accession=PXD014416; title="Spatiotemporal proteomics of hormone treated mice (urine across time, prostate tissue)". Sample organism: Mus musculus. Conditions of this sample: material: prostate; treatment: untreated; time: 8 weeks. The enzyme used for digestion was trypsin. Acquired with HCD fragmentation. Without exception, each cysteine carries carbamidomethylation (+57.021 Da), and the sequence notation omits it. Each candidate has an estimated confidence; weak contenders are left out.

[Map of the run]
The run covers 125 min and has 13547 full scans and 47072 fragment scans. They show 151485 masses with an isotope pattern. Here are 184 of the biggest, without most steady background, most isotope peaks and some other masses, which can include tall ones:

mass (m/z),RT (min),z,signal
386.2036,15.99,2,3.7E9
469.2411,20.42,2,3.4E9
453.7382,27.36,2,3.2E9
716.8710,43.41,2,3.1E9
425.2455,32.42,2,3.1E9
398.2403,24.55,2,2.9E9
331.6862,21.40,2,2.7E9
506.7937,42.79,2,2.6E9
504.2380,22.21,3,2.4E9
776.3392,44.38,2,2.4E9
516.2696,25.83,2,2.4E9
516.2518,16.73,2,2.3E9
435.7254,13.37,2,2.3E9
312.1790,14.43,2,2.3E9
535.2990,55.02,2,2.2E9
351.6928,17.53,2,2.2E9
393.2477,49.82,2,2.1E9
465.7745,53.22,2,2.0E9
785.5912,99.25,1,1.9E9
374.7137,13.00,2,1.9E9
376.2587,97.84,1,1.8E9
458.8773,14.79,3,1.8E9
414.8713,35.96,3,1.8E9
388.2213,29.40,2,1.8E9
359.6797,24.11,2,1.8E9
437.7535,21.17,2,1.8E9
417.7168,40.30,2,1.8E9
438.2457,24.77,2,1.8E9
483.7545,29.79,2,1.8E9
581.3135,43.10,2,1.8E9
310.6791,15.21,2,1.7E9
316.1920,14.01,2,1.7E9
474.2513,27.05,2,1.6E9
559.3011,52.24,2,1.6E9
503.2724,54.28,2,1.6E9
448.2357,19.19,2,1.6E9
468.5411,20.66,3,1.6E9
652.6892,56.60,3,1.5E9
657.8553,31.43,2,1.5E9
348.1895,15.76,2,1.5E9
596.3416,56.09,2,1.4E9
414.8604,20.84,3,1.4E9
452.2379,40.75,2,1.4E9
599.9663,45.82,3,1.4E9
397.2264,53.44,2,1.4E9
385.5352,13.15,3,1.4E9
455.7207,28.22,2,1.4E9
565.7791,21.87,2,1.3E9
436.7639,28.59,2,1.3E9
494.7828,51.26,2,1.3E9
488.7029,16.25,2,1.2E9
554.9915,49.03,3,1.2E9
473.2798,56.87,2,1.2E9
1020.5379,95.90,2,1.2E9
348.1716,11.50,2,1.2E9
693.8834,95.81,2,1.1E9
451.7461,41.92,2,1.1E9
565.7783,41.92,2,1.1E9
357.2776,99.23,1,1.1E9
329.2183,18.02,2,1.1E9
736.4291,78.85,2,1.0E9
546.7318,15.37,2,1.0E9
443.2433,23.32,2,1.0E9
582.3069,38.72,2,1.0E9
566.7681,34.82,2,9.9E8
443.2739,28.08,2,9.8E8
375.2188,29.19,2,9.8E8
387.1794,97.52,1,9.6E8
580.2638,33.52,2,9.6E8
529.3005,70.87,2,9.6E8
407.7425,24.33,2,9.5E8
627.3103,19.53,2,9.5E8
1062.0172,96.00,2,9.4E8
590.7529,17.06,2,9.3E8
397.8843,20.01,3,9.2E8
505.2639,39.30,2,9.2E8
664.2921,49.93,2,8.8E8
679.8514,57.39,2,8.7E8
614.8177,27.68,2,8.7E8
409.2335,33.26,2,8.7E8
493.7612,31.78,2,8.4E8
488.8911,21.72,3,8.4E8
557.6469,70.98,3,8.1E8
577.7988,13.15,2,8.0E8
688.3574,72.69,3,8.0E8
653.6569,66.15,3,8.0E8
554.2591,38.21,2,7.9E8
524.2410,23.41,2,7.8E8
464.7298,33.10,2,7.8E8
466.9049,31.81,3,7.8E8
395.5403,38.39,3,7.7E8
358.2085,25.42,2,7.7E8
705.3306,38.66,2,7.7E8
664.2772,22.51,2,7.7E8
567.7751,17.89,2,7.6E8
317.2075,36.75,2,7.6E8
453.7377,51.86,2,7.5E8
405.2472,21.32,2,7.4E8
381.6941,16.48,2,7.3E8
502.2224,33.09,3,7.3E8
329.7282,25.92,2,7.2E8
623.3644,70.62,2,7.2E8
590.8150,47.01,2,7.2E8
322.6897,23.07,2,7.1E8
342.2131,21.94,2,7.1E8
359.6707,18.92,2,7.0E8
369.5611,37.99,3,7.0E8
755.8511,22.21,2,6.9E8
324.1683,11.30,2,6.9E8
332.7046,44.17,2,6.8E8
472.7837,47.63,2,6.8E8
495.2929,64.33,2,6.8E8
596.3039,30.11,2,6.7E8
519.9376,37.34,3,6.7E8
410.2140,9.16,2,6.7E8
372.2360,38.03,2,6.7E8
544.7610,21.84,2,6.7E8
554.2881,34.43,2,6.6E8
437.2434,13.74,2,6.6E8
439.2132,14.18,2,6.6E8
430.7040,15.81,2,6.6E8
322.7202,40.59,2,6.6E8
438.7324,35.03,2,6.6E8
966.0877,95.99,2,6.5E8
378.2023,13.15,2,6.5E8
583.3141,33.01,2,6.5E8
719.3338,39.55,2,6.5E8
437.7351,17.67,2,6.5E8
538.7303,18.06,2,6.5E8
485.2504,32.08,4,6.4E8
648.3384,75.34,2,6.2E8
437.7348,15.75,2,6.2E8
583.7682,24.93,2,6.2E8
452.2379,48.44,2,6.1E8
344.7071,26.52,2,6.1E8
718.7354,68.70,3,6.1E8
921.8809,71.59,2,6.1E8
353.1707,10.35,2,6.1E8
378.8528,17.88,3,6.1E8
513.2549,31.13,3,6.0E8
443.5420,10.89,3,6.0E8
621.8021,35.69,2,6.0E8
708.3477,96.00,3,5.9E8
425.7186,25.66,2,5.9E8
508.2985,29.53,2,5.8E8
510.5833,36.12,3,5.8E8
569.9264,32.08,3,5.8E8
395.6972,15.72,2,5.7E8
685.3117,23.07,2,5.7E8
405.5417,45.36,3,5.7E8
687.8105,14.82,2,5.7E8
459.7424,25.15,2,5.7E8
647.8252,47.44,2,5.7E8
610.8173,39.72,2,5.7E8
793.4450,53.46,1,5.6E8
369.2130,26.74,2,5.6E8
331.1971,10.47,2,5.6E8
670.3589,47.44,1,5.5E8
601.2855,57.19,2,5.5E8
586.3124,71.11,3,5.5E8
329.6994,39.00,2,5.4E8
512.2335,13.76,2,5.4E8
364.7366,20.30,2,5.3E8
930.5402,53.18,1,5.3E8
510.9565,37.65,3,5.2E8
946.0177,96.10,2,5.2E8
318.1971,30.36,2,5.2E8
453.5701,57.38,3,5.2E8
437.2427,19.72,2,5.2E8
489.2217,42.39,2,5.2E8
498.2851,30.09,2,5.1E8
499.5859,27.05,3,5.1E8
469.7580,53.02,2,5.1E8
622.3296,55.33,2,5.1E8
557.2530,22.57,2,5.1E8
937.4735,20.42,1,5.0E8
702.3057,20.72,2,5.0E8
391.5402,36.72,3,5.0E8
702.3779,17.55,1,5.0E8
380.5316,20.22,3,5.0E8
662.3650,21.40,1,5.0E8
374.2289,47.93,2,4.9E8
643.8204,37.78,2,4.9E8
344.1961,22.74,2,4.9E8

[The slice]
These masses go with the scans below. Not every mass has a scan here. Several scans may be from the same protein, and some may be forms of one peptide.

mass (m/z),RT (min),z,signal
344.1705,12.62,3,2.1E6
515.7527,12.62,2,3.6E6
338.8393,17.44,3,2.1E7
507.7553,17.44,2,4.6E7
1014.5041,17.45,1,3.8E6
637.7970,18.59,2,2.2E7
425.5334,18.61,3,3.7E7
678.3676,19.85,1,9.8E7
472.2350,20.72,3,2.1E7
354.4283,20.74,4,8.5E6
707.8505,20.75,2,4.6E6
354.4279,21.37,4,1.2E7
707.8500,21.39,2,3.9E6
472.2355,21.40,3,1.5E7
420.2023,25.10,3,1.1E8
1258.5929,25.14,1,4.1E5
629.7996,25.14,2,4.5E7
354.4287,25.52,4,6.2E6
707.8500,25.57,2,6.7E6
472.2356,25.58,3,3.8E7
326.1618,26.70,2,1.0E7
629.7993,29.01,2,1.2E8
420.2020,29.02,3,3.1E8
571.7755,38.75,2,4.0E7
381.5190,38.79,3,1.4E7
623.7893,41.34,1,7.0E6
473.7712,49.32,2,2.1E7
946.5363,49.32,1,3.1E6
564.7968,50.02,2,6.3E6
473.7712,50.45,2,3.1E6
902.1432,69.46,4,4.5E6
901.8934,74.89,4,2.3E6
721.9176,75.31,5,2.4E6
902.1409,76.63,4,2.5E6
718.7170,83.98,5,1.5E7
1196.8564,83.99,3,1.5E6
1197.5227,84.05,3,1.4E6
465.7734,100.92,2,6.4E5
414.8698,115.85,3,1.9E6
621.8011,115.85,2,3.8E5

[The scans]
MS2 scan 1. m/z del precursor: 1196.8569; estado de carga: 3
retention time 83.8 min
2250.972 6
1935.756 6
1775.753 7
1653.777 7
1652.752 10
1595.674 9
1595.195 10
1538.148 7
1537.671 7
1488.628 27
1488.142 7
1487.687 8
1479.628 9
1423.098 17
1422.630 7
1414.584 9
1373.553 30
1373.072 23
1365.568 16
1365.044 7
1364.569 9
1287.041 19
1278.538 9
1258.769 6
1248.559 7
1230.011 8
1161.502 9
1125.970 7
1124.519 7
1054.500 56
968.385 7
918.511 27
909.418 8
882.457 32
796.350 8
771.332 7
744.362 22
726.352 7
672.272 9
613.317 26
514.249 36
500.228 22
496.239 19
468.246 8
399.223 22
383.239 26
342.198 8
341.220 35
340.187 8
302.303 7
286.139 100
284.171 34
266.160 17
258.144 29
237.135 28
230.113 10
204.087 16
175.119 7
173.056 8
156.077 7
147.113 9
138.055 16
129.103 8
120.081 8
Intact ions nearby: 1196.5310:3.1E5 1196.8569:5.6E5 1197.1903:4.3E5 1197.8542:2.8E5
Interpretation: DGLLDVMVGDNHAAMLCGACGNFDGDRNNDVHK isolated at M+1
Certainty: 75%
Runners-up: DGLLDVMVGDN(deam)HAAMLCGACGNFDGDRNNDVHK [25%]
From: Mucin-2 (Fcgbpl1, E9PVG8)
Fragment annotation (best match):
m/z 147.11: y1 +K
m/z 284.17: y2 +H
m/z 383.24: y3 +V
m/z 726.35: y6 +NND
m/z 882.46: y7 +R
m/z 1054.50: y9 +GD
m/z 1487.69: y13
m/z 1775.75: y16 +GAC
m/z 1935.76: y17 +C
m/z 968.39: y17++
m/z 2250.97: y20 +AML
m/z 1125.97: y20++
m/z 1161.50: y21++ +A
m/z 1230.01: y22++ +H
m/z 1287.04: y23++ +N
m/z 1373.07: y25++ +GD
m/z 1422.63: y26++ +V
m/z 1488.14: y27++ +M
m/z 1537.67: y28++ +V
m/z 1595.20: y29++ +D
m/z 173.06: b2 +DG
m/z 286.14: b3 +L
m/z 399.22: b4 +L
m/z 514.25: b5 +D
m/z 613.32: b6 +V
m/z 744.36: b7 +M
m/z 1652.75: b16
m/z 1488.63: b28++
m/z 129.10: y1-H2O
m/z 266.16: y2-H2O
m/z 1278.54: y23-NH3++
m/z 1364.57: y25-NH3++
m/z 496.24: b5-H2O
m/z 1248.56: b12-H2O
m/z 1423.10: b27-NH3++
m/z 1479.63: b28-H2O++
m/z 258.14: a3
m/z 237.14: int. VH
m/z 120.08: imm. F

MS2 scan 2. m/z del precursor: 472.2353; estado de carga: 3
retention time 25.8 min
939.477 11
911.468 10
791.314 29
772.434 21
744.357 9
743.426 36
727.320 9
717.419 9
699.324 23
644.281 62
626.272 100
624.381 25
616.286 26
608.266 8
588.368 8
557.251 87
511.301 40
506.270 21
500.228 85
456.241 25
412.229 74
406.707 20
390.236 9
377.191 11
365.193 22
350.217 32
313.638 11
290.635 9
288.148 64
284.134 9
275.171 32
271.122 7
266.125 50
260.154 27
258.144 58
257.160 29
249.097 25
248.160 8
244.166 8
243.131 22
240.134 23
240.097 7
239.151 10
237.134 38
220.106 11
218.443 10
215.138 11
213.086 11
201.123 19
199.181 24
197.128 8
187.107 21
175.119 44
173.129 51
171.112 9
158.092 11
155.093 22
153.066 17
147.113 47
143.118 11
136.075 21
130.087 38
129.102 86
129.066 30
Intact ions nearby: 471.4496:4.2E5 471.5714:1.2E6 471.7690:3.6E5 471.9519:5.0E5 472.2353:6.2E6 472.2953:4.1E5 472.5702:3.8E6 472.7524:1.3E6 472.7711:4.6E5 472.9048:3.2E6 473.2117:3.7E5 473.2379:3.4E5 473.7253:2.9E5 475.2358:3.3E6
Interpretation: RMPDGSM(ox)LVHQK
Certainty: 99%
From: Mucin-2 (Fcgbpl1, E9PVG8)
Fragment annotation:
m/z 147.11: y1 +K
m/z 275.17: y2 +Q
m/z 412.23: y3 +H
m/z 511.30: y4 +V
m/z 624.38: y5 +L
m/z 288.15: b2 +RM
m/z 500.23: b4 +PD
m/z 557.25: b5 +G
m/z 644.28: b6 +S
m/z 791.31: b7 +M(ox)
m/z 129.10: y1-H2O
m/z 130.09: y1-NH3
m/z 257.16: y2-H2O
m/z 258.14: y2-NH3
m/z 271.12: b2-NH3
m/z 626.27: b6-H2O
m/z 313.64: b6-H2O++
m/z 727.32: b7-CH4SO
m/z 260.15: a2
m/z 616.29: a6
m/z 213.09: int. PD
m/z 237.13: int. VH
m/z 266.13: int. HQ
m/z 350.22: int. LVH
m/z 365.19: int. VHQ

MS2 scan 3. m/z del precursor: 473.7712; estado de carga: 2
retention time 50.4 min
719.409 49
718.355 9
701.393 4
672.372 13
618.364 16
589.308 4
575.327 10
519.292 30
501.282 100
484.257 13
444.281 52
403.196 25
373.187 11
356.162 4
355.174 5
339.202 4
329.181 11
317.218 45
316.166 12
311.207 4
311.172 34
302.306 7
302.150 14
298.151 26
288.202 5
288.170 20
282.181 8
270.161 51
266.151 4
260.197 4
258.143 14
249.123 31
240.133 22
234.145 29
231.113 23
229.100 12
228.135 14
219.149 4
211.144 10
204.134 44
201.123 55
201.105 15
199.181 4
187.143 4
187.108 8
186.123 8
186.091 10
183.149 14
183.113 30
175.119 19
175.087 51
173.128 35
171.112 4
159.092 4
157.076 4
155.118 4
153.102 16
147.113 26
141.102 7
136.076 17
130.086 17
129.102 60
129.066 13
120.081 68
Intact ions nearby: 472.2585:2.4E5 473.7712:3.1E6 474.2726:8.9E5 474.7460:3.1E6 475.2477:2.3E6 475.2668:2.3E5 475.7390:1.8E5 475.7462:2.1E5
Interpretation: AGVTVW(ox)LGK
Certainty: 90%
From: Mucin-2 (Fcgbpl1, E9PVG8)
Fragment annotation:
m/z 147.11: y1 +K
m/z 204.13: y2 +G
m/z 317.22: y3 +L
m/z 519.29: y4 +W(ox)
m/z 618.36: y5 +V
m/z 719.41: y6 +T
m/z 129.07: b2 +AG
m/z 228.14: b3 +V
m/z 329.18: b4 +T
m/z 129.10: y1-H2O
m/z 130.09: y1-NH3
m/z 186.12: y2-H2O
m/z 187.11: y2-NH3
m/z 501.28: y4-H2O
m/z 701.39: y6-H2O
m/z 311.17: b4-H2O
m/z 240.13: int. GVT-H2O
m/z 258.14: int. GVT
m/z 373.19: int. W(ox)LG
m/z 403.20: int. TVW(ox)
m/z 159.09: imm. W

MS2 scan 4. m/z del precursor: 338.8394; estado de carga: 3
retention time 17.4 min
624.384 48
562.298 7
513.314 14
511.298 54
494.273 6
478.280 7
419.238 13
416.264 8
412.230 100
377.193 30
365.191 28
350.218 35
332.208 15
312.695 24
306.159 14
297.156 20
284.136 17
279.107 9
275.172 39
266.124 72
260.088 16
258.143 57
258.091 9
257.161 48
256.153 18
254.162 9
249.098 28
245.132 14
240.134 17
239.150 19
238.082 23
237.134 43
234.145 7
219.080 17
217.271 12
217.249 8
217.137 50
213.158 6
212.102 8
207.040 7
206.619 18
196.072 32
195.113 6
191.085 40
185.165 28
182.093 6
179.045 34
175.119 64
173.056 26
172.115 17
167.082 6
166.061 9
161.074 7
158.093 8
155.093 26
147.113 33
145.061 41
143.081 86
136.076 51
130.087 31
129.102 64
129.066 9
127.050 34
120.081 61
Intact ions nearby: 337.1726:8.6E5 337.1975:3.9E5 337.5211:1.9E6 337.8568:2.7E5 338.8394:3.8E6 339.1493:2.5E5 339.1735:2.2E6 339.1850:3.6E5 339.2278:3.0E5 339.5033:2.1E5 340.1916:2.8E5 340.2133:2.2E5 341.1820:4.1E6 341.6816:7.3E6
Against scan 2, this peptide measures about 400.19 Da lighter. The peaks in common include that scan's y1, y2, y3, y4 and y5.
Interpretation: DGSMLVHQK
Certainty: 99%
From: Mucin-2 (Fcgbpl1, E9PVG8)
Fragment annotation:
m/z 147.11: y1 +K
m/z 275.17: y2 +Q
m/z 412.23: y3 +H
m/z 206.62: y3++
m/z 511.30: y4 +V
m/z 256.15: y4++
m/z 624.38: y5 +L
m/z 312.70: y5++
m/z 173.06: b2 +DG
m/z 260.09: b3 +S
m/z 129.10: y1-H2O
m/z 130.09: y1-NH3
m/z 257.16: y2-H2O
m/z 258.14: y2-NH3
m/z 494.27: y4-NH3
m/z 145.06: a2
m/z 350.22: int. LVH
m/z 365.19: int. VHQ
m/z 478.28: int. LVHQ

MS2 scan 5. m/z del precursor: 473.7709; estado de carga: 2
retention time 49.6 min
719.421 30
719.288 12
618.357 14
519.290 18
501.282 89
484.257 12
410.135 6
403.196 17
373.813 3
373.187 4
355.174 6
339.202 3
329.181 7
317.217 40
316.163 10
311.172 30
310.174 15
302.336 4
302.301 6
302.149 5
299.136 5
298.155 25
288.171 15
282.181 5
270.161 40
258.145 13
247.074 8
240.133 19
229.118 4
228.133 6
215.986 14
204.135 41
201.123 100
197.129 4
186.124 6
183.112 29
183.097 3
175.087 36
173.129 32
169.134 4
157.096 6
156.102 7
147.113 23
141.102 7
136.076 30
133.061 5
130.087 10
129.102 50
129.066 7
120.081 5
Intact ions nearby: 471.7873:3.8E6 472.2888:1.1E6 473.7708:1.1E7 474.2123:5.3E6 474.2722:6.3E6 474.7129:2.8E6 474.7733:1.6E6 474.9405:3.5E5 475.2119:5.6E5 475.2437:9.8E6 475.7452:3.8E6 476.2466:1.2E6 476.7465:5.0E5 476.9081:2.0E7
Same precursor as scan 3. Recurring here: scan 3's b2, b3, b4, y1, y2, y3, y4 and y5.
Interpretation: AGVTVW(ox)LGK
Certainty: 90%
From: Mucin-2 (Fcgbpl1, E9PVG8)
Fragment annotation:
m/z 147.11: y1 +K
m/z 204.14: y2 +G
m/z 317.22: y3 +L
m/z 519.29: y4 +W(ox)
m/z 618.36: y5 +V
m/z 129.07: b2 +AG
m/z 228.13: b3 +V
m/z 329.18: b4 +T
m/z 129.10: y1-H2O
m/z 130.09: y1-NH3
m/z 186.12: y2-H2O
m/z 501.28: y4-H2O
m/z 311.17: b4-H2O
m/z 240.13: int. GVT-H2O
m/z 258.15: int. GVT
m/z 373.19: int. W(ox)LG
m/z 403.20: int. TVW(ox)

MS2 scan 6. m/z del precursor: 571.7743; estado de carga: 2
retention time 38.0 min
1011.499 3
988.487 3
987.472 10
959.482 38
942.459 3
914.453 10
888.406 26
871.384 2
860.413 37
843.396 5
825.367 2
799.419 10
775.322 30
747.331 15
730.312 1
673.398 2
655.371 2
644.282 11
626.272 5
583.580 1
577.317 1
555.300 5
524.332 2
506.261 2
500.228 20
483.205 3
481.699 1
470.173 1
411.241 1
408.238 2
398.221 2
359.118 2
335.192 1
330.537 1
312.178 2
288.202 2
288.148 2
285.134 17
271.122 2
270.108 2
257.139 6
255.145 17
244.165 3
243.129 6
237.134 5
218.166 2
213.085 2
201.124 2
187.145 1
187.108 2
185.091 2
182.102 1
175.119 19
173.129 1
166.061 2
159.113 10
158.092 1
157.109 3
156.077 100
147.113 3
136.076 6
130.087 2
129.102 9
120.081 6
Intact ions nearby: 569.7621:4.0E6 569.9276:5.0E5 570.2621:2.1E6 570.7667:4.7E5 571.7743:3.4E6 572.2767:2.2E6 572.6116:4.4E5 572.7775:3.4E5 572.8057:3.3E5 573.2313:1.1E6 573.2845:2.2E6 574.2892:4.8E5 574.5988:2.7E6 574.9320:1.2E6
Against scan 2, the neutral mass is about 272.15 Da lighter. Shared peaks include scan 2's b2, b4 and b6.
Interpretation: RMPDGSMLVH
Certainty: 99%
From: Mucin-2 (Fcgbpl1, E9PVG8)
Fragment annotation:
m/z 156.08: y1 +H
m/z 255.15: y2 +V
m/z 288.15: b2 +RM
m/z 500.23: b4 +PD
m/z 644.28: b6 +GS
m/z 775.32: b7 +M
m/z 888.41: b8 +L
m/z 987.47: b9 +V
m/z 237.13: y2-H2O
m/z 271.12: b2-NH3
m/z 483.21: b4-NH3
m/z 626.27: b6-H2O
m/z 871.38: b8-NH3
m/z 747.33: a7
m/z 860.41: a8
m/z 959.48: a9
m/z 185.09: int. PD-CO
m/z 213.09: int. PD
m/z 270.11: int. PDG

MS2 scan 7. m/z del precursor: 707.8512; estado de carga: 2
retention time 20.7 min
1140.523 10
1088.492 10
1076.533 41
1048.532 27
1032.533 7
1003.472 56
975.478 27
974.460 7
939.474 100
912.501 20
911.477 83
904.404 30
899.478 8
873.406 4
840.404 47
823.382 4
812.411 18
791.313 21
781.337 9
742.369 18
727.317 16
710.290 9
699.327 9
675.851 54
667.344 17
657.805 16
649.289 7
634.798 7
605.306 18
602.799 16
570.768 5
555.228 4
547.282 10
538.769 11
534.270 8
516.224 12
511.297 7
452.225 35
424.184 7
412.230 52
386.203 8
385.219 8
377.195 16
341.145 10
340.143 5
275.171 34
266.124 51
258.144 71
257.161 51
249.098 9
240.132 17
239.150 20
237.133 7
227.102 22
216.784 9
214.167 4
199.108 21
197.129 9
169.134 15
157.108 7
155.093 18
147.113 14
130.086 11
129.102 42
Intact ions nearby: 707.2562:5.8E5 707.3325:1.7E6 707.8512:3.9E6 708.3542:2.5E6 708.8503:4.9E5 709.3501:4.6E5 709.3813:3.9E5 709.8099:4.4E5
The same neutral mass as scan 2, in a different charge state, but 5 min earlier. A modification may sit on another residue here, which would move the fragments between the two sites. The peaks in common include that scan's b7, y1, y2, y3 and y4.
Interpretation: RM(ox)PDGSMLVHQK
Certainty: 99%
From: Mucin-2 (Fcgbpl1, E9PVG8)
Fragment annotation:
m/z 147.11: y1 +K
m/z 275.17: y2 +Q
m/z 412.23: y3 +H
m/z 511.30: y4 +V
m/z 899.48: y8
m/z 516.22: b4
m/z 791.31: b7 +GSM
m/z 904.40: b8 +L
m/z 1003.47: b9 +V
m/z 1140.52: b10 +H
m/z 570.77: b10++
m/z 634.80: b11++ +Q
m/z 129.10: y1-H2O
m/z 130.09: y1-NH3
m/z 257.16: y2-H2O
m/z 258.14: y2-NH3
m/z 547.28: y10-H2O++
m/z 452.23: b4-CH4SO
m/z 727.32: b7-CH4SO
m/z 840.40: b8-CH4SO
m/z 939.47: b9-CH4SO
m/z 1076.53: b10-CH4SO
m/z 975.48: a9
m/z 675.85: precursor-CH4SO++
Further peaks fit a co-eluting peptide: VPENTMHAMQQK/2 at m/z 707.33, with b2 197.13, y4 534.27, y5 605.31, y6 742.37, y7 873.41, y8 974.46, y9 1088.49

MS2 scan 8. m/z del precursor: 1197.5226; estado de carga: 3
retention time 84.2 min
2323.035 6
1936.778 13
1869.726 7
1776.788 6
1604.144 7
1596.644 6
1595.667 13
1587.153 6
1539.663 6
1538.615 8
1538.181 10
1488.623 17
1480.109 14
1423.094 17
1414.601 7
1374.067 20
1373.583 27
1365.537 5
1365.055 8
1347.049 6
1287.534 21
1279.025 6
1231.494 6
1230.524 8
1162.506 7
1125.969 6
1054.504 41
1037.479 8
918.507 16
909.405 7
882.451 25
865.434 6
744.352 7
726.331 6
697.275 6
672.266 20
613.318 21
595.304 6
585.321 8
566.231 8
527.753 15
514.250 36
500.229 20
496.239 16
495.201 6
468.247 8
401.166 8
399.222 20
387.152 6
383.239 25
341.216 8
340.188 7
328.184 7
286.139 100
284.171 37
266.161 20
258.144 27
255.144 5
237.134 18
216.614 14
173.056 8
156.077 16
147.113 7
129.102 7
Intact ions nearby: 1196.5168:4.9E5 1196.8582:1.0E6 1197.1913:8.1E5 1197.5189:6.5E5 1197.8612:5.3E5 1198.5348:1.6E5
Interpretation: DGLLDVMVGDN(deam)HAAMLCGACGNFDGDRNNDVHK isolated at M+2
Certainty: 60%
Runners-up: DGLLDVMVGDNHAAMLCGACGN(deam)FDGDRNNDVHK isolated at M+2 [30%]
From: Mucin-2 (Fcgbpl1, E9PVG8)
Fragment annotation (best match):
m/z 147.11: y1 +K
m/z 284.17: y2 +H
m/z 383.24: y3 +V
m/z 882.45: y7
m/z 1054.50: y9 +GD
m/z 527.75: y9++
m/z 1125.97: y20++
m/z 1287.53: y23++ +N(deam)HA
m/z 1423.09: y26++ +VGD
m/z 1488.62: y27++ +M
m/z 1595.67: y29++ +DV
m/z 173.06: b2 +DG
m/z 286.14: b3 +L
m/z 399.22: b4 +L
m/z 514.25: b5 +D
m/z 613.32: b6 +V
m/z 744.35: b7 +M
m/z 129.10: y1-H2O
m/z 266.16: y2-H2O
m/z 865.43: y7-NH3
m/z 1037.48: y9-NH3
m/z 1279.03: y23-NH3++
m/z 1365.06: y25-NH3++
m/z 1587.15: y29-NH3++
m/z 496.24: b5-H2O
m/z 595.30: b6-H2O
m/z 1480.11: b28-H2O++
m/z 258.14: a3
m/z 585.32: a6
m/z 237.13: int. VH
m/z 328.18: int. LDV
m/z 387.15: int. VGDN(deam)

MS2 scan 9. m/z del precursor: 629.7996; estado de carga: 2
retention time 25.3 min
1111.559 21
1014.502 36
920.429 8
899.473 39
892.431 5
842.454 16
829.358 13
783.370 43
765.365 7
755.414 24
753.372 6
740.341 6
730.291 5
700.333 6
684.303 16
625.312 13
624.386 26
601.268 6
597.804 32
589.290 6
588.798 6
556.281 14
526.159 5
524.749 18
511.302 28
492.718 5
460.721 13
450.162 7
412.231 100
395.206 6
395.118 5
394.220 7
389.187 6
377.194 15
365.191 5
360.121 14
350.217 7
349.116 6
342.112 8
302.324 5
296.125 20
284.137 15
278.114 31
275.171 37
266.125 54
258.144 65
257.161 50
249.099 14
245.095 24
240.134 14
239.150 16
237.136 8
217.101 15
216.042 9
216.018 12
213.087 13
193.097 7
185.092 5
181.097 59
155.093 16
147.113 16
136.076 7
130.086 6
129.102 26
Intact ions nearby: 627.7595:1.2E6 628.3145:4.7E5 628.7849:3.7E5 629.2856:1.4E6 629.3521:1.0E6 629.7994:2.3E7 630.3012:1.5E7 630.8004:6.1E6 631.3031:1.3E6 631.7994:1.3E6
Against scan 2, this peptide measures about 156.10 Da lighter. Shared peaks include scan 2's y1, y2, y3, y4 and y5.
Interpretation: M(ox)PDGSMLVHQK
Certainty: 99%
From: Mucin-2 (Fcgbpl1, E9PVG8)
Fragment annotation:
m/z 147.11: y1 +K
m/z 275.17: y2 +Q
m/z 412.23: y3 +H
m/z 511.30: y4 +V
m/z 624.39: y5 +L
m/z 755.41: y6 +M
m/z 842.45: y7 +S
m/z 899.47: y8 +G
m/z 1014.50: y9 +D
m/z 1111.56: y10 +P
m/z 556.28: y10++
m/z 245.10: b2 +M(ox)P
m/z 360.12: b3 +D
m/z 492.72: b9++
m/z 129.10: y1-H2O
m/z 130.09: y1-NH3
m/z 257.16: y2-H2O
m/z 258.14: y2-NH3
m/z 394.22: y3-H2O
m/z 395.21: y3-NH3
m/z 181.10: b2-CH4SO
m/z 296.13: b3-CH4SO
m/z 342.11: b3-H2O
m/z 684.30: b7-CH4SO
m/z 730.29: b7-H2O
m/z 783.37: b8-CH4SO
m/z 829.36: b8-H2O
m/z 920.43: b9-CH4SO
m/z 217.10: a2
m/z 185.09: int. PD-CO
m/z 213.09: int. PD
m/z 237.14: int. VH
m/z 266.13: int. HQ
m/z 350.22: int. LVH
m/z 365.19: int. VHQ
m/z 389.19: int. GSML
m/z 601.27: int. PDGSML

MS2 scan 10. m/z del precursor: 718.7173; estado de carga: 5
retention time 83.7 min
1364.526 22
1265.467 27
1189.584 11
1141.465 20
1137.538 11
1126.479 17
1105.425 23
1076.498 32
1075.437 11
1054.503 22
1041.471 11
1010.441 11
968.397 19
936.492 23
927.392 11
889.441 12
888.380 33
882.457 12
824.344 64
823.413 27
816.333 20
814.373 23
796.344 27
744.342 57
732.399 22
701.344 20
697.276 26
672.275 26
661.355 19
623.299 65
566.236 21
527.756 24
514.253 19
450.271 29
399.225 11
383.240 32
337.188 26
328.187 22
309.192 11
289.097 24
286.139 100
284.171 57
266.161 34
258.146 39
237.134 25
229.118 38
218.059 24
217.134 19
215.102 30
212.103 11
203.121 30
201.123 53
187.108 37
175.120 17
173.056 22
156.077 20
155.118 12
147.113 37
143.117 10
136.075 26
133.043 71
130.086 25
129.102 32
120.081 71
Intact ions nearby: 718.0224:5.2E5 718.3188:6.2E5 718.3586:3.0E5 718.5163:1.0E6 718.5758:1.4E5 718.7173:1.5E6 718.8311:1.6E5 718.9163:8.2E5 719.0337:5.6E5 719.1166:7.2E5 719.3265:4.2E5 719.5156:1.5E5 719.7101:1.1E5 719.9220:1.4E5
Interpretation: DGLLDVMVGDNHAAMLCGACGNFDGDRNNDVHK isolated at M+2
Certainty: 85%
From: Mucin-2 (Fcgbpl1, E9PVG8)
Fragment annotation:
m/z 147.11: y1 +K
m/z 284.17: y2 +H
m/z 383.24: y3 +V
m/z 882.46: y7
m/z 1054.50: y9 +GD
m/z 527.76: y9++
m/z 744.34: y13++
m/z 824.34: y14++ +C
m/z 888.38: y16++ +GA
m/z 968.40: y17++ +C
m/z 173.06: b2 +DG
m/z 286.14: b3 +L
m/z 399.23: b4 +L
m/z 514.25: b5 +D
m/z 129.10: y1-H2O
m/z 130.09: y1-NH3
m/z 266.16: y2-H2O
m/z 258.15: a3
m/z 289.10: int. CGA
m/z 328.19: int. LDV
m/z 120.08: imm. F
m/z 133.04: imm. C(cam)

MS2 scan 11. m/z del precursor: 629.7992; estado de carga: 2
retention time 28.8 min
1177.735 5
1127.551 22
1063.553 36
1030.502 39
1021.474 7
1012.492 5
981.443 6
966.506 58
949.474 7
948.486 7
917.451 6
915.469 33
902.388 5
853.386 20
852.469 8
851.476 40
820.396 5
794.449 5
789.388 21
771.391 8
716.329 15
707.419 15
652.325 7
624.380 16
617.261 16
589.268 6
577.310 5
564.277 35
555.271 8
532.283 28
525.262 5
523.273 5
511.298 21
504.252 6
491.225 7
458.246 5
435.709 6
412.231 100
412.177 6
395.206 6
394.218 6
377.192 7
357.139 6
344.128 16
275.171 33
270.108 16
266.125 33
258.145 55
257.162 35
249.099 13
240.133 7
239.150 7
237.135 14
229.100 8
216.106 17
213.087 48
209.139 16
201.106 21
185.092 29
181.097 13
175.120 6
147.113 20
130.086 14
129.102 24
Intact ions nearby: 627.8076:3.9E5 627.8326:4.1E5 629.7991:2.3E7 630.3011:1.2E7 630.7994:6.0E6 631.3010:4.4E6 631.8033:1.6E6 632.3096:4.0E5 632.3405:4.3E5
The same precursor as scan 9, but 3 min later. A modification may sit on another residue here, which would move the fragments between the two sites. Recurring here: that scan's y1, y2, y3, y4 and y5.
Interpretation: MPDGSM(ox)LVHQK
Certainty: 99%
From: Mucin-2 (Fcgbpl1, E9PVG8)
Fragment annotation:
m/z 147.11: y1 +K
m/z 275.17: y2 +Q
m/z 412.23: y3 +H
m/z 511.30: y4 +V
m/z 624.38: y5 +L
m/z 915.47: y8 +GSM(ox)
m/z 458.25: y8++
m/z 1030.50: y9 +D
m/z 1127.55: y10 +P
m/z 564.28: y10++
m/z 229.10: b2 +MP
m/z 344.13: b3 +D
m/z 129.10: y1-H2O
m/z 130.09: y1-NH3
m/z 257.16: y2-H2O
m/z 258.15: y2-NH3
m/z 394.22: y3-H2O
m/z 395.21: y3-NH3
m/z 707.42: y6-CH4SO
m/z 794.45: y7-CH4SO
m/z 851.48: y8-CH4SO
m/z 966.51: y9-CH4SO
m/z 1012.49: y9-H2O
m/z 1063.55: y10-CH4SO
m/z 532.28: y10-CH4SO++
m/z 555.27: y10-H2O++
m/z 201.11: a2
m/z 185.09: int. PD-CO
m/z 209.14: int. VH-CO
m/z 213.09: int. PD
m/z 237.14: int. VH
m/z 266.13: int. HQ
m/z 270.11: int. PDG
m/z 357.14: int. PDGS
m/z 617.26: int. PDGSM(ox)L

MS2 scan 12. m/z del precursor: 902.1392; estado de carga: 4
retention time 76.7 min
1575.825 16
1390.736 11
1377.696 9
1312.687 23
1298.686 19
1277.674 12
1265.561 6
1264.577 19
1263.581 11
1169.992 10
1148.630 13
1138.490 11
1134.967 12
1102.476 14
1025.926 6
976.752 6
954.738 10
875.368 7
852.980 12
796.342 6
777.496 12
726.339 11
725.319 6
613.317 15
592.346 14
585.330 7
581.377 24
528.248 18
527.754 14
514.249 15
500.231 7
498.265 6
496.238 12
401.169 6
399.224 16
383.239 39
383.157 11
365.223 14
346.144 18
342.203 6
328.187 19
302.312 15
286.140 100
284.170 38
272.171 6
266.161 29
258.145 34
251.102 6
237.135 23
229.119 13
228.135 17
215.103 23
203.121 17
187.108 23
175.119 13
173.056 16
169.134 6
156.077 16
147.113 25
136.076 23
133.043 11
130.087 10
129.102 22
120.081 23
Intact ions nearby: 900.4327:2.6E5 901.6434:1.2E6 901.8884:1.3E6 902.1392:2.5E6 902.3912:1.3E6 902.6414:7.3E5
Interpretation: DGLLDVMVGDNHAAM(ox)LCGACGNFDGDRNN(deam)DVHK isolated at M+1
Certainty: 35%
Runners-up: DGLLDVMVGDNHAAM(ox)LCGACGNFDGDRN(deam)NDVHK isolated at M+1 [20%]; DGLLDVMVGDNHAAM(ox)LCGACGN(deam)FDGDRNNDVHK isolated at M+1 [20%]; DGLLDVMVGDN(deam)HAAM(ox)LCGACGNFDGDRNNDVHK isolated at M+1 [5%]
From: Mucin-2 (Fcgbpl1, E9PVG8)
Fragment annotation (best match):
m/z 147.11: y1 +K
m/z 284.17: y2 +H
m/z 383.24: y3 +V
m/z 498.27: y4 +D
m/z 528.25: y9++
m/z 1169.99: y21++
m/z 173.06: b2 +DG
m/z 286.14: b3 +L
m/z 399.22: b4 +L
m/z 514.25: b5 +D
m/z 613.32: b6 +V
m/z 129.10: y1-H2O
m/z 130.09: y1-NH3
m/z 266.16: y2-H2O
m/z 496.24: b5-H2O
m/z 726.34: b7-H2O
m/z 258.15: a3
m/z 328.19: int. LDV
m/z 342.20: int. LLD
m/z 346.14: int. DVM
m/z 120.08: imm. F
m/z 133.04: imm. C(cam)

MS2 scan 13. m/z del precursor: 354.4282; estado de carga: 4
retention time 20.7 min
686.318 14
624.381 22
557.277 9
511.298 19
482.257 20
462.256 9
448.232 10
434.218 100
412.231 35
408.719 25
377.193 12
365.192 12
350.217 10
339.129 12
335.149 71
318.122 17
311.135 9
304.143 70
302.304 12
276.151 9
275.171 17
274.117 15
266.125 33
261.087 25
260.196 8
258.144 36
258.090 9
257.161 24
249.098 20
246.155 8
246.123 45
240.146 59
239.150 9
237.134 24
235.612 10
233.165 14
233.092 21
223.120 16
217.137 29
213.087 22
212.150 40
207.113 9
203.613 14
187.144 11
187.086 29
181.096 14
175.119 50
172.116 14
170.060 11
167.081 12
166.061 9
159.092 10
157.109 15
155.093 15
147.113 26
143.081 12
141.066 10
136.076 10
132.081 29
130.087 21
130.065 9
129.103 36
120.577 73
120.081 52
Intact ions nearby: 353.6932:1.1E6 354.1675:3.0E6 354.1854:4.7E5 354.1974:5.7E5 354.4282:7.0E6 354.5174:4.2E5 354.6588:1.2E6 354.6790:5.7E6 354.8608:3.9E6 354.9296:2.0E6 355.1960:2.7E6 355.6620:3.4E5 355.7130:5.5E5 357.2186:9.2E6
The same neutral mass as scan 2, in a different charge state, but 5 min earlier. A modification may sit on another residue here, which would move the fragments between the two sites. The peaks in common include scan 2's y1, y2, y3, y4 and y5.
Interpretation: RM(ox)PDGSMLVHQK
Certainty: 85%
Runners-up: RMPDGSM(ox)LVHQK [10%]
From: Mucin-2 (Fcgbpl1, E9PVG8)
Fragment annotation (best match):
m/z 147.11: y1 +K
m/z 275.17: y2 +Q
m/z 412.23: y3 +H
m/z 511.30: y4 +V
m/z 624.38: y5 +L
m/z 304.14: b2 +RM(ox)
m/z 129.10: y1-H2O
m/z 130.09: y1-NH3
m/z 257.16: y2-H2O
m/z 258.14: y2-NH3
m/z 240.15: b2-CH4SO
m/z 276.15: a2

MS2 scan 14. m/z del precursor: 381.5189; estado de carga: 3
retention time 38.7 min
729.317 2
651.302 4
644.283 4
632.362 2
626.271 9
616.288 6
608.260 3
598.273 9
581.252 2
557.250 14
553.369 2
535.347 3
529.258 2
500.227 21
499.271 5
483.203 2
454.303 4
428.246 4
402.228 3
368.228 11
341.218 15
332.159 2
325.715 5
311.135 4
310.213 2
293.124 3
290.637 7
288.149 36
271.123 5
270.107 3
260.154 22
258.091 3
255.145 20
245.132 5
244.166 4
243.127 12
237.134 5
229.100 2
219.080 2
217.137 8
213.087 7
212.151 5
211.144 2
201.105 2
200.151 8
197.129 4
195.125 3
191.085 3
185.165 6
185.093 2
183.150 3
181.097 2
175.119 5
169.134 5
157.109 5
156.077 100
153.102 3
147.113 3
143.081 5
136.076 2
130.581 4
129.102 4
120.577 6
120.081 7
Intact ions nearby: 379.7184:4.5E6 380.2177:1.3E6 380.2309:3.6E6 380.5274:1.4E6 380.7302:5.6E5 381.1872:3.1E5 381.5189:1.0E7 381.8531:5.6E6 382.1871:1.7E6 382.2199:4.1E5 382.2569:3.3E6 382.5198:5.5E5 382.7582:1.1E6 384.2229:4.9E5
Same neutral mass as scan 6, at another charge. Recurring here: scan 6's b2, b4, b6, y1 and y2.
Interpretation: RMPDGSMLVH
Certainty: 99%
From: Mucin-2 (Fcgbpl1, E9PVG8)
Fragment annotation:
m/z 156.08: y1 +H
m/z 255.15: y2 +V
m/z 368.23: y3 +L
m/z 499.27: y4 +M
m/z 288.15: b2 +RM
m/z 500.23: b4 +PD
m/z 557.25: b5 +G
m/z 644.28: b6 +S
m/z 237.13: y2-H2O
m/z 271.12: b2-NH3
m/z 483.20: b4-NH3
m/z 626.27: b6-H2O
m/z 260.15: a2
m/z 529.26: a5
m/z 616.29: a6
m/z 185.09: int. PD-CO
m/z 191.09: int. SM-CO
m/z 201.11: int. MP-CO
m/z 213.09: int. PD
m/z 217.14: int. ML-CO
m/z 219.08: int. SM
m/z 229.10: int. MP
m/z 245.13: int. ML
m/z 270.11: int. PDG

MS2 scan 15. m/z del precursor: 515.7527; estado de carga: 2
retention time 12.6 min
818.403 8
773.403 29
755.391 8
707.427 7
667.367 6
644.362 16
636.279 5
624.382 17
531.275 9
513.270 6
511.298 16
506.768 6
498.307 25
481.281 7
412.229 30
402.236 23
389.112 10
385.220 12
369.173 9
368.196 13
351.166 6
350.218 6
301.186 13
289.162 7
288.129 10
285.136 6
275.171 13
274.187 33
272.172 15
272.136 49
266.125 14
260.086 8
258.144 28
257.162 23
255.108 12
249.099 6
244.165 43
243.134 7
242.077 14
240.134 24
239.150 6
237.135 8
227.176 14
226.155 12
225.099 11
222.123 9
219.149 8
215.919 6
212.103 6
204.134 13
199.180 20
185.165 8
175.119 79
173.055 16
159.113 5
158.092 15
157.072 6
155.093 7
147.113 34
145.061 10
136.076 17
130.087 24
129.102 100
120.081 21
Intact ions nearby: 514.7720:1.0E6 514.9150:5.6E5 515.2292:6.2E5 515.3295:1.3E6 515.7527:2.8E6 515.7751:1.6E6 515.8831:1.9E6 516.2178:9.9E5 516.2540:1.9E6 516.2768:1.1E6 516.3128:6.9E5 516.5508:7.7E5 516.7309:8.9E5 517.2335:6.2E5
Compared with scan 4, this peptide measures about 15.99 Da heavier. Recurring here: scan 4's b2, b3, y1, y2, y3, y4 and y5.
Interpretation: DGSM(ox)LVHQK
Certainty: 99%
From: Mucin-2 (Fcgbpl1, E9PVG8)
Fragment annotation:
m/z 147.11: y1 +K
m/z 275.17: y2 +Q
m/z 412.23: y3 +H
m/z 511.30: y4 +V
m/z 624.38: y5 +L
m/z 173.06: b2 +DG
m/z 260.09: b3 +S
m/z 129.10: y1-H2O
m/z 130.09: y1-NH3
m/z 257.16: y2-H2O
m/z 258.14: y2-NH3
m/z 242.08: b3-H2O
m/z 389.11: b4-H2O
m/z 145.06: a2
m/z 350.22: int. LVH

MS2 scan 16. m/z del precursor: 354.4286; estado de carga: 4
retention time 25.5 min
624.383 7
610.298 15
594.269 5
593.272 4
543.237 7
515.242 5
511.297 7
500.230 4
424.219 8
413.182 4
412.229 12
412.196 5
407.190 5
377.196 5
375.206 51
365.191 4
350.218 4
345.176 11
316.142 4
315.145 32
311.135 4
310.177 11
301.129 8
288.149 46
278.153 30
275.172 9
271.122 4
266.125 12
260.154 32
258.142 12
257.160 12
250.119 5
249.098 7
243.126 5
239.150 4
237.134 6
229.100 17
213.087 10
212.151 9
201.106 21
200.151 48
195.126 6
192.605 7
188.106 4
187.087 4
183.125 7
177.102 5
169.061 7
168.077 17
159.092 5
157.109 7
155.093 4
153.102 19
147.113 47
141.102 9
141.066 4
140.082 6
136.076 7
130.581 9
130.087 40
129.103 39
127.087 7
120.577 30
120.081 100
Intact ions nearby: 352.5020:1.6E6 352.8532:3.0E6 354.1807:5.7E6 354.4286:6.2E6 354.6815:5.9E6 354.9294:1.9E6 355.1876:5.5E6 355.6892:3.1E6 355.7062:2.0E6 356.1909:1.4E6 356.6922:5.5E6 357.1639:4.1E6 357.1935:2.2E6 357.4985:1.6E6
The same neutral mass as scan 2, in a different charge state and at about the same time. Recurring here: that scan's b2, b4, y1, y2, y3, y4 and y5.
Interpretation: RMPDGSM(ox)LVHQK
Certainty: 98%
From: Mucin-2 (Fcgbpl1, E9PVG8)
Fragment annotation:
m/z 147.11: y1 +K
m/z 275.17: y2 +Q
m/z 412.23: y3 +H
m/z 511.30: y4 +V
m/z 624.38: y5 +L
m/z 288.15: b2 +RM
m/z 500.23: b4 +PD
m/z 129.10: y1-H2O
m/z 130.09: y1-NH3
m/z 257.16: y2-H2O
m/z 258.14: y2-NH3
m/z 271.12: b2-NH3
m/z 260.15: a2
m/z 350.22: int. LVH
m/z 365.19: int. VHQ

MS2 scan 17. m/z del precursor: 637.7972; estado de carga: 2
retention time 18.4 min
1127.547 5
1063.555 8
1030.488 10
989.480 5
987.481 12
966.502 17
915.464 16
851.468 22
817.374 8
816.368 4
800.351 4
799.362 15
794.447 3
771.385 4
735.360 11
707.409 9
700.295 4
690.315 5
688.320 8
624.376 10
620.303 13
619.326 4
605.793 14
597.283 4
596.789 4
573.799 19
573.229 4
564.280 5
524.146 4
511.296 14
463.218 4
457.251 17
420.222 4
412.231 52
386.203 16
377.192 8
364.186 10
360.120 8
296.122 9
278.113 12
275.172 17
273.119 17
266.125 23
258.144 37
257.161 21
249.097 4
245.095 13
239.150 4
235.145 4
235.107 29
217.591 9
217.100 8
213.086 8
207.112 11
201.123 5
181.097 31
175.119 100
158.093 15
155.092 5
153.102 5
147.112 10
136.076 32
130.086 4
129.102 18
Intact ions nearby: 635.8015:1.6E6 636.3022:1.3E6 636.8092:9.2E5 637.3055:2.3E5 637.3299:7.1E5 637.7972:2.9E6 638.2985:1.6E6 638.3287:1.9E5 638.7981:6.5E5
Relative to scan 9, the neutral mass is about 16.00 Da heavier. The peaks in common include scan 9's b2, b3, y1, y2, y3, y4 and y5. Moved by the same mass, divided by the ion's charge: that scan's y8 to 915.46, y9 to 1030.49, y10 to 1127.55, y10++ to 564.28.
Interpretation: M(ox)PDGSM(ox)LVHQK
Certainty: 99%
From: Mucin-2 (Fcgbpl1, E9PVG8)
Fragment annotation:
m/z 147.11: y1 +K
m/z 275.17: y2 +Q
m/z 412.23: y3 +H
m/z 511.30: y4 +V
m/z 624.38: y5 +L
m/z 915.46: y8 +GSM(ox)
m/z 1030.49: y9 +D
m/z 1127.55: y10 +P
m/z 564.28: y10++
m/z 245.10: b2 +M(ox)P
m/z 360.12: b3 +D
m/z 129.10: y1-H2O
m/z 130.09: y1-NH3
m/z 257.16: y2-H2O
m/z 258.14: y2-NH3
m/z 794.45: y7-CH4SO
m/z 851.47: y8-CH4SO
m/z 966.50: y9-CH4SO
m/z 1063.56: y10-CH4SO
m/z 181.10: b2-CH4SO
m/z 296.12: b3-CH4SO
m/z 700.30: b7-CH4SO
m/z 799.36: b8-CH4SO
m/z 217.10: a2
m/z 605.79: precursor-CH4SO++

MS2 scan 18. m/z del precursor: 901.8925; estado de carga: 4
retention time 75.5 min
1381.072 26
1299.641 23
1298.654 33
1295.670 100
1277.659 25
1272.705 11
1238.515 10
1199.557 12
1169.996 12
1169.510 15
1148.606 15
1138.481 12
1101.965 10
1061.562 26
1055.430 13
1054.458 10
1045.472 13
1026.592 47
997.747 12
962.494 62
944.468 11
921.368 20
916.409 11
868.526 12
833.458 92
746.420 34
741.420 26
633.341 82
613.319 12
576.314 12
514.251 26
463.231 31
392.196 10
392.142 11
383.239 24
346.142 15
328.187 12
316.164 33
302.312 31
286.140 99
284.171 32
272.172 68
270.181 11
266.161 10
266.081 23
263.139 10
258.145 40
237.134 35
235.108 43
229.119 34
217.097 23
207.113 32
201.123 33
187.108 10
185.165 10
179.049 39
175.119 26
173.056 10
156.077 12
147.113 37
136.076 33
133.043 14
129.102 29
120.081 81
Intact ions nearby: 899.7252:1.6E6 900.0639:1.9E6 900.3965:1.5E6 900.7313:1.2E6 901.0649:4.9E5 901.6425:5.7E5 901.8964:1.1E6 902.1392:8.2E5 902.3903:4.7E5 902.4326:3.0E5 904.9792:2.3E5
Interpretation: DGLLDVMVGDNHAAM(ox)LCGACGNFDGDRNNDVHK isolated at M+1
Certainty: 70%
Runners-up: DGLLDVM(ox)VGDNHAAMLCGACGNFDGDRNNDVHK isolated at M+1 [10%]
From: Mucin-2 (Fcgbpl1, E9PVG8), if the peptide is right
Fragment annotation (best match):
m/z 147.11: y1 +K
m/z 284.17: y2 +H
m/z 383.24: y3 +V
m/z 1381.07: y25++
m/z 997.75: y27+++ +MV
m/z 173.06: b2 +DG
m/z 286.14: b3 +L
m/z 514.25: b5 +LD
m/z 613.32: b6 +V
m/z 129.10: y1-H2O
m/z 266.16: y2-H2O
m/z 258.15: a3
m/z 328.19: int. LDV
m/z 346.14: int. DVM
m/z 120.08: imm. F
m/z 133.04: imm. C(cam)

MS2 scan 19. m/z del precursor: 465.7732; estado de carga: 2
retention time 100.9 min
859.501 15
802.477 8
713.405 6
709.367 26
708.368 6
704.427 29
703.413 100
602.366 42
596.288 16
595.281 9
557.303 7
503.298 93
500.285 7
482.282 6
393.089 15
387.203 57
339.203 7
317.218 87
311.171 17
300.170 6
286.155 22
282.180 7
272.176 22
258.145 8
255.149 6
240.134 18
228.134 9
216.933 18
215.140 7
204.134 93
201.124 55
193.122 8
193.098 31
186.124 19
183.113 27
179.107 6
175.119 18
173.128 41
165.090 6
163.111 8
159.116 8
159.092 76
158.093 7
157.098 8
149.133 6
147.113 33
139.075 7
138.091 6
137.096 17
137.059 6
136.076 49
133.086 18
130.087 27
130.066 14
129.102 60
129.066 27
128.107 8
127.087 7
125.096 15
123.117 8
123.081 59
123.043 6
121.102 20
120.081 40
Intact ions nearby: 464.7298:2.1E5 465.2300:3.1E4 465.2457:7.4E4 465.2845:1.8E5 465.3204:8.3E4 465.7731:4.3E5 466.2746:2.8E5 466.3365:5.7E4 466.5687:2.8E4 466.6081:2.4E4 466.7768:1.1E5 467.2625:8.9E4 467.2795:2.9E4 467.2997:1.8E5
Relative to scan 5, the neutral mass is about 16.00 Da lighter. Recurring here: that scan's b2, b3, y1, y2 and y3. Shifted by that mass: that scan's y4 to 503.30, y5 to 602.37.
Interpretation: AGVTVWLGK
Certainty: 99%
From: Mucin-2 (Fcgbpl1, E9PVG8)
Fragment annotation:
m/z 147.11: y1 +K
m/z 204.13: y2 +G
m/z 317.22: y3 +L
m/z 503.30: y4 +W
m/z 602.37: y5 +V
m/z 703.41: y6 +T
m/z 802.48: y7 +V
m/z 859.50: y8 +G
m/z 129.07: b2 +AG
m/z 228.13: b3 +V
m/z 129.10: y1-H2O
m/z 130.09: y1-NH3
m/z 186.12: y2-H2O
m/z 311.17: b4-H2O
m/z 157.10: int. GV
m/z 173.13: int. VT-CO
m/z 183.11: int. VT-H2O
m/z 201.12: int. VT
m/z 240.13: int. GVT-H2O
m/z 258.15: int. GVT
m/z 272.18: int. WL-CO
m/z 286.16: int. VW
m/z 300.17: int. WL
m/z 387.20: int. TVW
m/z 500.29: int. TVWL
m/z 159.09: imm. W

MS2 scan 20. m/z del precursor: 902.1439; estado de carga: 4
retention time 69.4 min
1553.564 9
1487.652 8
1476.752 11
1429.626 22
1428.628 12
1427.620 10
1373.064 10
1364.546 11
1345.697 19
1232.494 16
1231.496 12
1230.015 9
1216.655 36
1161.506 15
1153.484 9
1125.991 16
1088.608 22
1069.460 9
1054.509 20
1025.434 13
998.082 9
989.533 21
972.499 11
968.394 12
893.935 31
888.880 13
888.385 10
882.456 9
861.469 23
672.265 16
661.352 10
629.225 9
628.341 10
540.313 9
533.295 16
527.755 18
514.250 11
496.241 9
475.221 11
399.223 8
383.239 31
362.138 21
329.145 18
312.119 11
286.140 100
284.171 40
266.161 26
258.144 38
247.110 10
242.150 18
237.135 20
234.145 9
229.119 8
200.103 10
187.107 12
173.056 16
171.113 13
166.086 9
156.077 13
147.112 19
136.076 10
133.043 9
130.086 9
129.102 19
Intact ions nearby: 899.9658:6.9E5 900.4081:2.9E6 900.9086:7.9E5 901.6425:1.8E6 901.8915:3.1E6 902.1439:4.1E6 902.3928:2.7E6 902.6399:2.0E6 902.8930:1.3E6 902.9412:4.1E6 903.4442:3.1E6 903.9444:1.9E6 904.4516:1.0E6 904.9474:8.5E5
Interpretation: DGLLDVM(ox)VGDNHAAMLCGACGNFDGDRNNDVHK isolated at M+2
Certainty: 98%
From: Mucin-2 (Fcgbpl1, E9PVG8)
Fragment annotation:
m/z 147.11: y1 +K
m/z 284.17: y2 +H
m/z 383.24: y3 +V
m/z 882.46: y7
m/z 1054.51: y9 +GD
m/z 527.76: y9++
m/z 1487.65: y13
m/z 888.39: y16++ +GAC
m/z 968.39: y17++ +C
m/z 1125.99: y20++ +AML
m/z 1161.51: y21++ +A
m/z 1230.02: y22++ +H
m/z 1373.06: y25++ +GDN
m/z 173.06: b2 +DG
m/z 286.14: b3 +L
m/z 399.22: b4 +L
m/z 514.25: b5 +D
m/z 998.08: b28+++
m/z 129.10: y1-H2O
m/z 130.09: y1-NH3
m/z 266.16: y2-H2O
m/z 1364.55: y25-NH3++
m/z 496.24: b5-H2O
m/z 258.14: a3
m/z 171.11: int. GL
m/z 229.12: int. LD
m/z 237.14: int. VH
m/z 247.11: int. VM(ox)
m/z 329.15: int. NDV
m/z 362.14: int. DVM(ox)
m/z 475.22: int. LDVM(ox)
m/z 133.04: imm. C(cam)
m/z 888.88: y16++ iso1

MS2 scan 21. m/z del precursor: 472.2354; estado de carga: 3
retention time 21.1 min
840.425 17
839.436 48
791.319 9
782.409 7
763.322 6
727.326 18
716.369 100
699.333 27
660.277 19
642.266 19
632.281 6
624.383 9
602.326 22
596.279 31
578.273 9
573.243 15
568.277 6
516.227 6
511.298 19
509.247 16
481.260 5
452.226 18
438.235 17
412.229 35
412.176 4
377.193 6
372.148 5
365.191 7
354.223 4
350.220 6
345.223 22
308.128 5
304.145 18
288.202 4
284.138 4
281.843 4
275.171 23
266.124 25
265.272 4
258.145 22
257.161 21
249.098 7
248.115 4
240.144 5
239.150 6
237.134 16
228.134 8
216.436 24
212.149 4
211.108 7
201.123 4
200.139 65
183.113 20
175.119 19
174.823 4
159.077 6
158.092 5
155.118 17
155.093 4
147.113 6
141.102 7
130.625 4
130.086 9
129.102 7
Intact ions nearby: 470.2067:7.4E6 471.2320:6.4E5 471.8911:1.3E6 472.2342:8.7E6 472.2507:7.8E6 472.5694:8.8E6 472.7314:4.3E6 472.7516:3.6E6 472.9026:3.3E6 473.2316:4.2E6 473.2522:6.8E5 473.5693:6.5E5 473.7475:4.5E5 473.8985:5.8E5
The same precursor as scan 2, but 5 min earlier. A modification may sit on another residue here, which would move the fragments between the two sites. Shared peaks include that scan's b7, y1, y2, y3, y4 and y5.
Interpretation: RM(ox)PDGSMLVHQK
Certainty: 99%
From: Mucin-2 (Fcgbpl1, E9PVG8)
Fragment annotation:
m/z 147.11: y1 +K
m/z 275.17: y2 +Q
m/z 412.23: y3 +H
m/z 511.30: y4 +V
m/z 624.38: y5 +L
m/z 304.15: b2 +RM(ox)
m/z 516.23: b4 +PD
m/z 573.24: b5 +G
m/z 660.28: b6 +S
m/z 791.32: b7 +M
m/z 129.10: y1-H2O
m/z 130.09: y1-NH3
m/z 257.16: y2-H2O
m/z 258.15: y2-NH3
m/z 240.14: b2-CH4SO
m/z 452.23: b4-CH4SO
m/z 509.25: b5-CH4SO
m/z 596.28: b6-CH4SO
m/z 642.27: b6-H2O
m/z 632.28: a6
m/z 763.32: a7
m/z 350.22: int. LVH
m/z 365.19: int. VHQ
m/z 481.26: int. MLVH

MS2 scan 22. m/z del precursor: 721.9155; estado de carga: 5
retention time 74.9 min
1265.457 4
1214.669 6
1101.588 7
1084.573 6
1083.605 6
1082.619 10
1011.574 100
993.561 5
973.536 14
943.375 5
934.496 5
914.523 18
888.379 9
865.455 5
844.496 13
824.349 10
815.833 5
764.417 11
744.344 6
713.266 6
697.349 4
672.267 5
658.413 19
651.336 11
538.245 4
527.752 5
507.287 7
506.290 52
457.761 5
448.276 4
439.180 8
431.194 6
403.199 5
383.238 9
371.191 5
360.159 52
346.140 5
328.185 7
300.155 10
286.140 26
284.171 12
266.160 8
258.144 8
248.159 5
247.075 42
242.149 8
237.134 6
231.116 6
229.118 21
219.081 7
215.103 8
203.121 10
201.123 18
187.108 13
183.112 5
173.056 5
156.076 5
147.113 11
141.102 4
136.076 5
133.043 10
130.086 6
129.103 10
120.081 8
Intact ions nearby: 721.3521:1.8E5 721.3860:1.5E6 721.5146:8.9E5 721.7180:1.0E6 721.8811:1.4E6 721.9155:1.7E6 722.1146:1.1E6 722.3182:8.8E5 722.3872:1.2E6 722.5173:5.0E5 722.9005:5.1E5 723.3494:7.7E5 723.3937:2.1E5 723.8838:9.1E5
Interpretation: DGLLDVMVGDNHAAM(ox)LCGACGNFDGDRNNDVHK isolated at M+2
Certainty: 45%
Runners-up: DGLLDVM(ox)VGDNHAAMLCGACGNFDGDRNNDVHK isolated at M+2 [40%]
From: Mucin-2 (Fcgbpl1, E9PVG8)
Fragment annotation (best match):
m/z 147.11: y1 +K
m/z 284.17: y2 +H
m/z 383.24: y3 +V
m/z 527.75: y9++
m/z 744.34: y13++
m/z 824.35: y14++ +C
m/z 888.38: y16++ +GA
m/z 173.06: b2 +DG
m/z 286.14: b3 +L
m/z 129.10: y1-H2O
m/z 130.09: y1-NH3
m/z 266.16: y2-H2O
m/z 815.83: y14-NH3++
m/z 258.14: a3
m/z 120.08: imm. F
m/z 133.04: imm. C(cam)

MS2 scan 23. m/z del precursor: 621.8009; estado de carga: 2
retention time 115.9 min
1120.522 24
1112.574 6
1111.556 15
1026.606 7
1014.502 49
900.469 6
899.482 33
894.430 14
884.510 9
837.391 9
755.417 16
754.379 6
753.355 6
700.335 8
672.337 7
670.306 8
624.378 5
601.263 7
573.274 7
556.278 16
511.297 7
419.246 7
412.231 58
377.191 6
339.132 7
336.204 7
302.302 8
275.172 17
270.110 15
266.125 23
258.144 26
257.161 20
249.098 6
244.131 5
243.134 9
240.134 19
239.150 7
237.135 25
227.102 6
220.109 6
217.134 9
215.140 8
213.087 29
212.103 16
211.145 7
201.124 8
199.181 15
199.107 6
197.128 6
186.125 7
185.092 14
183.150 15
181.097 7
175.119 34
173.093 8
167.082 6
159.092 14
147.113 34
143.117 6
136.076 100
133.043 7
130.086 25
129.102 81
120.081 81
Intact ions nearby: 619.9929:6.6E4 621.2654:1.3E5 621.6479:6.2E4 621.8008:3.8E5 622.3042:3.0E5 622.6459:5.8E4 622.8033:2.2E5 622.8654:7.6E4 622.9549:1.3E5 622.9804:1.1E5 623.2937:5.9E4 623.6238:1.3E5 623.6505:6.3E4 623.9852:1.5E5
Against scan 11, this peptide measures about 16.00 Da lighter. The peaks in common include scan 11's y1, y2, y3, y4 and y5. Shifted by that mass, divided by the ion's charge: scan 11's y8 to 899.48, y9 to 1014.50, y10 to 1111.56, y10++ to 556.28.
Interpretation: MPDGSMLVHQK
Certainty: 99%
From: Mucin-2 (Fcgbpl1, E9PVG8)
Fragment annotation:
m/z 147.11: y1 +K
m/z 275.17: y2 +Q
m/z 412.23: y3 +H
m/z 511.30: y4 +V
m/z 624.38: y5 +L
m/z 755.42: y6 +M
m/z 899.48: y8 +GS
m/z 1014.50: y9 +D
m/z 1111.56: y10 +P
m/z 556.28: y10++
m/z 129.10: y1-H2O
m/z 130.09: y1-NH3
m/z 257.16: y2-H2O
m/z 258.14: y2-NH3
m/z 270.11: int. PDG
m/z 601.26: int. PDGSML

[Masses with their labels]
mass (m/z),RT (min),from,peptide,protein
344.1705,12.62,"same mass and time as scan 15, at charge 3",DGSM(ox)LVHQK,Fcgbpl1
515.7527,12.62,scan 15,DGSM(ox)LVHQK,Fcgbpl1
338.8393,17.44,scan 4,DGSMLVHQK,Fcgbpl1
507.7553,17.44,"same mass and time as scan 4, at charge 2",DGSMLVHQK,Fcgbpl1
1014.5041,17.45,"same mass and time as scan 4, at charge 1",DGSMLVHQK,Fcgbpl1
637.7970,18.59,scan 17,M(ox)PDGSM(ox)LVHQK,Fcgbpl1
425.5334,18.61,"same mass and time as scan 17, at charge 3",M(ox)PDGSM(ox)LVHQK,Fcgbpl1
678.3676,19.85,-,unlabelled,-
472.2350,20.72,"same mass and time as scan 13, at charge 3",RM(ox)PDGSMLVHQK (site uncertain),Fcgbpl1
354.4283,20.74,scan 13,RM(ox)PDGSMLVHQK (site uncertain),Fcgbpl1
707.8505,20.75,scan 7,RM(ox)PDGSMLVHQK,Fcgbpl1
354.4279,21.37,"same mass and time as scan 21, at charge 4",RM(ox)PDGSMLVHQK,Fcgbpl1
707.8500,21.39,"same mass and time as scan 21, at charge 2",RM(ox)PDGSMLVHQK,Fcgbpl1
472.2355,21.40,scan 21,RM(ox)PDGSMLVHQK,Fcgbpl1
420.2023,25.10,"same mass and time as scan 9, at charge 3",M(ox)PDGSMLVHQK,Fcgbpl1
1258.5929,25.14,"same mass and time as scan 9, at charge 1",M(ox)PDGSMLVHQK,Fcgbpl1
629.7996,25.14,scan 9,M(ox)PDGSMLVHQK,Fcgbpl1
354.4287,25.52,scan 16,RMPDGSM(ox)LVHQK,Fcgbpl1
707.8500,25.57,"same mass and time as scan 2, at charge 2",RMPDGSM(ox)LVHQK,Fcgbpl1
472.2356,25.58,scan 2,RMPDGSM(ox)LVHQK,Fcgbpl1
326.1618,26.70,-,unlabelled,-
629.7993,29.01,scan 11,MPDGSM(ox)LVHQK,Fcgbpl1
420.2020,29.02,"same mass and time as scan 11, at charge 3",MPDGSM(ox)LVHQK,Fcgbpl1
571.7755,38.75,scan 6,RMPDGSMLVH,Fcgbpl1
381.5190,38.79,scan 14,RMPDGSMLVH,Fcgbpl1
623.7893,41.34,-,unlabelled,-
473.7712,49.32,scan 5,AGVTVW(ox)LGK,Fcgbpl1
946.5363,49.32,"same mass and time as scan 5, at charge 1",AGVTVW(ox)LGK,Fcgbpl1
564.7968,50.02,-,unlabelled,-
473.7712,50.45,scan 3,AGVTVW(ox)LGK,Fcgbpl1
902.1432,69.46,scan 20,DGLLDVM(ox)VGDNHAAMLCGACGNFDGDRNNDVHK isolated at M+2,Fcgbpl1
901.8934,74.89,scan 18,DGLLDVMVGDNHAAM(ox)LCGACGNFDGDRNNDVHK isolated at M+1 (uncertain),"Fcgbpl1, if the peptide is right"
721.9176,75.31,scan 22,DGLLDVMVGDNHAAM(ox)LCGACGNFDGDRNNDVHK isolated at M+2 (site uncertain),Fcgbpl1
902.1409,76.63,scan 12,DGLLDVMVGDNHAAM(ox)LCGACGNFDGDRNN(deam)DVHK isolated at M+1 (uncertain),Fcgbpl1
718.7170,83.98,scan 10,DGLLDVMVGDNHAAMLCGACGNFDGDRNNDVHK isolated at M+2,Fcgbpl1
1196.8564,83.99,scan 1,DGLLDVMVGDNHAAMLCGACGNFDGDRNNDVHK isolated at M+1 (uncertain),Fcgbpl1
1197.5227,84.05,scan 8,DGLLDVMVGDN(deam)HAAMLCGACGNFDGDRNNDVHK isolated at M+2 (uncertain),Fcgbpl1
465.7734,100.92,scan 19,AGVTVWLGK,Fcgbpl1
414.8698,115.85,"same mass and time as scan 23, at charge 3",MPDGSMLVHQK,Fcgbpl1
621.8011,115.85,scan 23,MPDGSMLVHQK,Fcgbpl1

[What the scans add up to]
- Scans 1, 2, 3, 4, 5, 6, 7, 8, 9, 10, 11, 12, 13, 14, 15, 16, 17, 19, 20, 21, 22 and 23: 6 peptides of Mucin-2 (Fcgbpl1, E9PVG8). These scans cover residues 2508-2561 of its 2581 residues. Scan 18 may belong here too.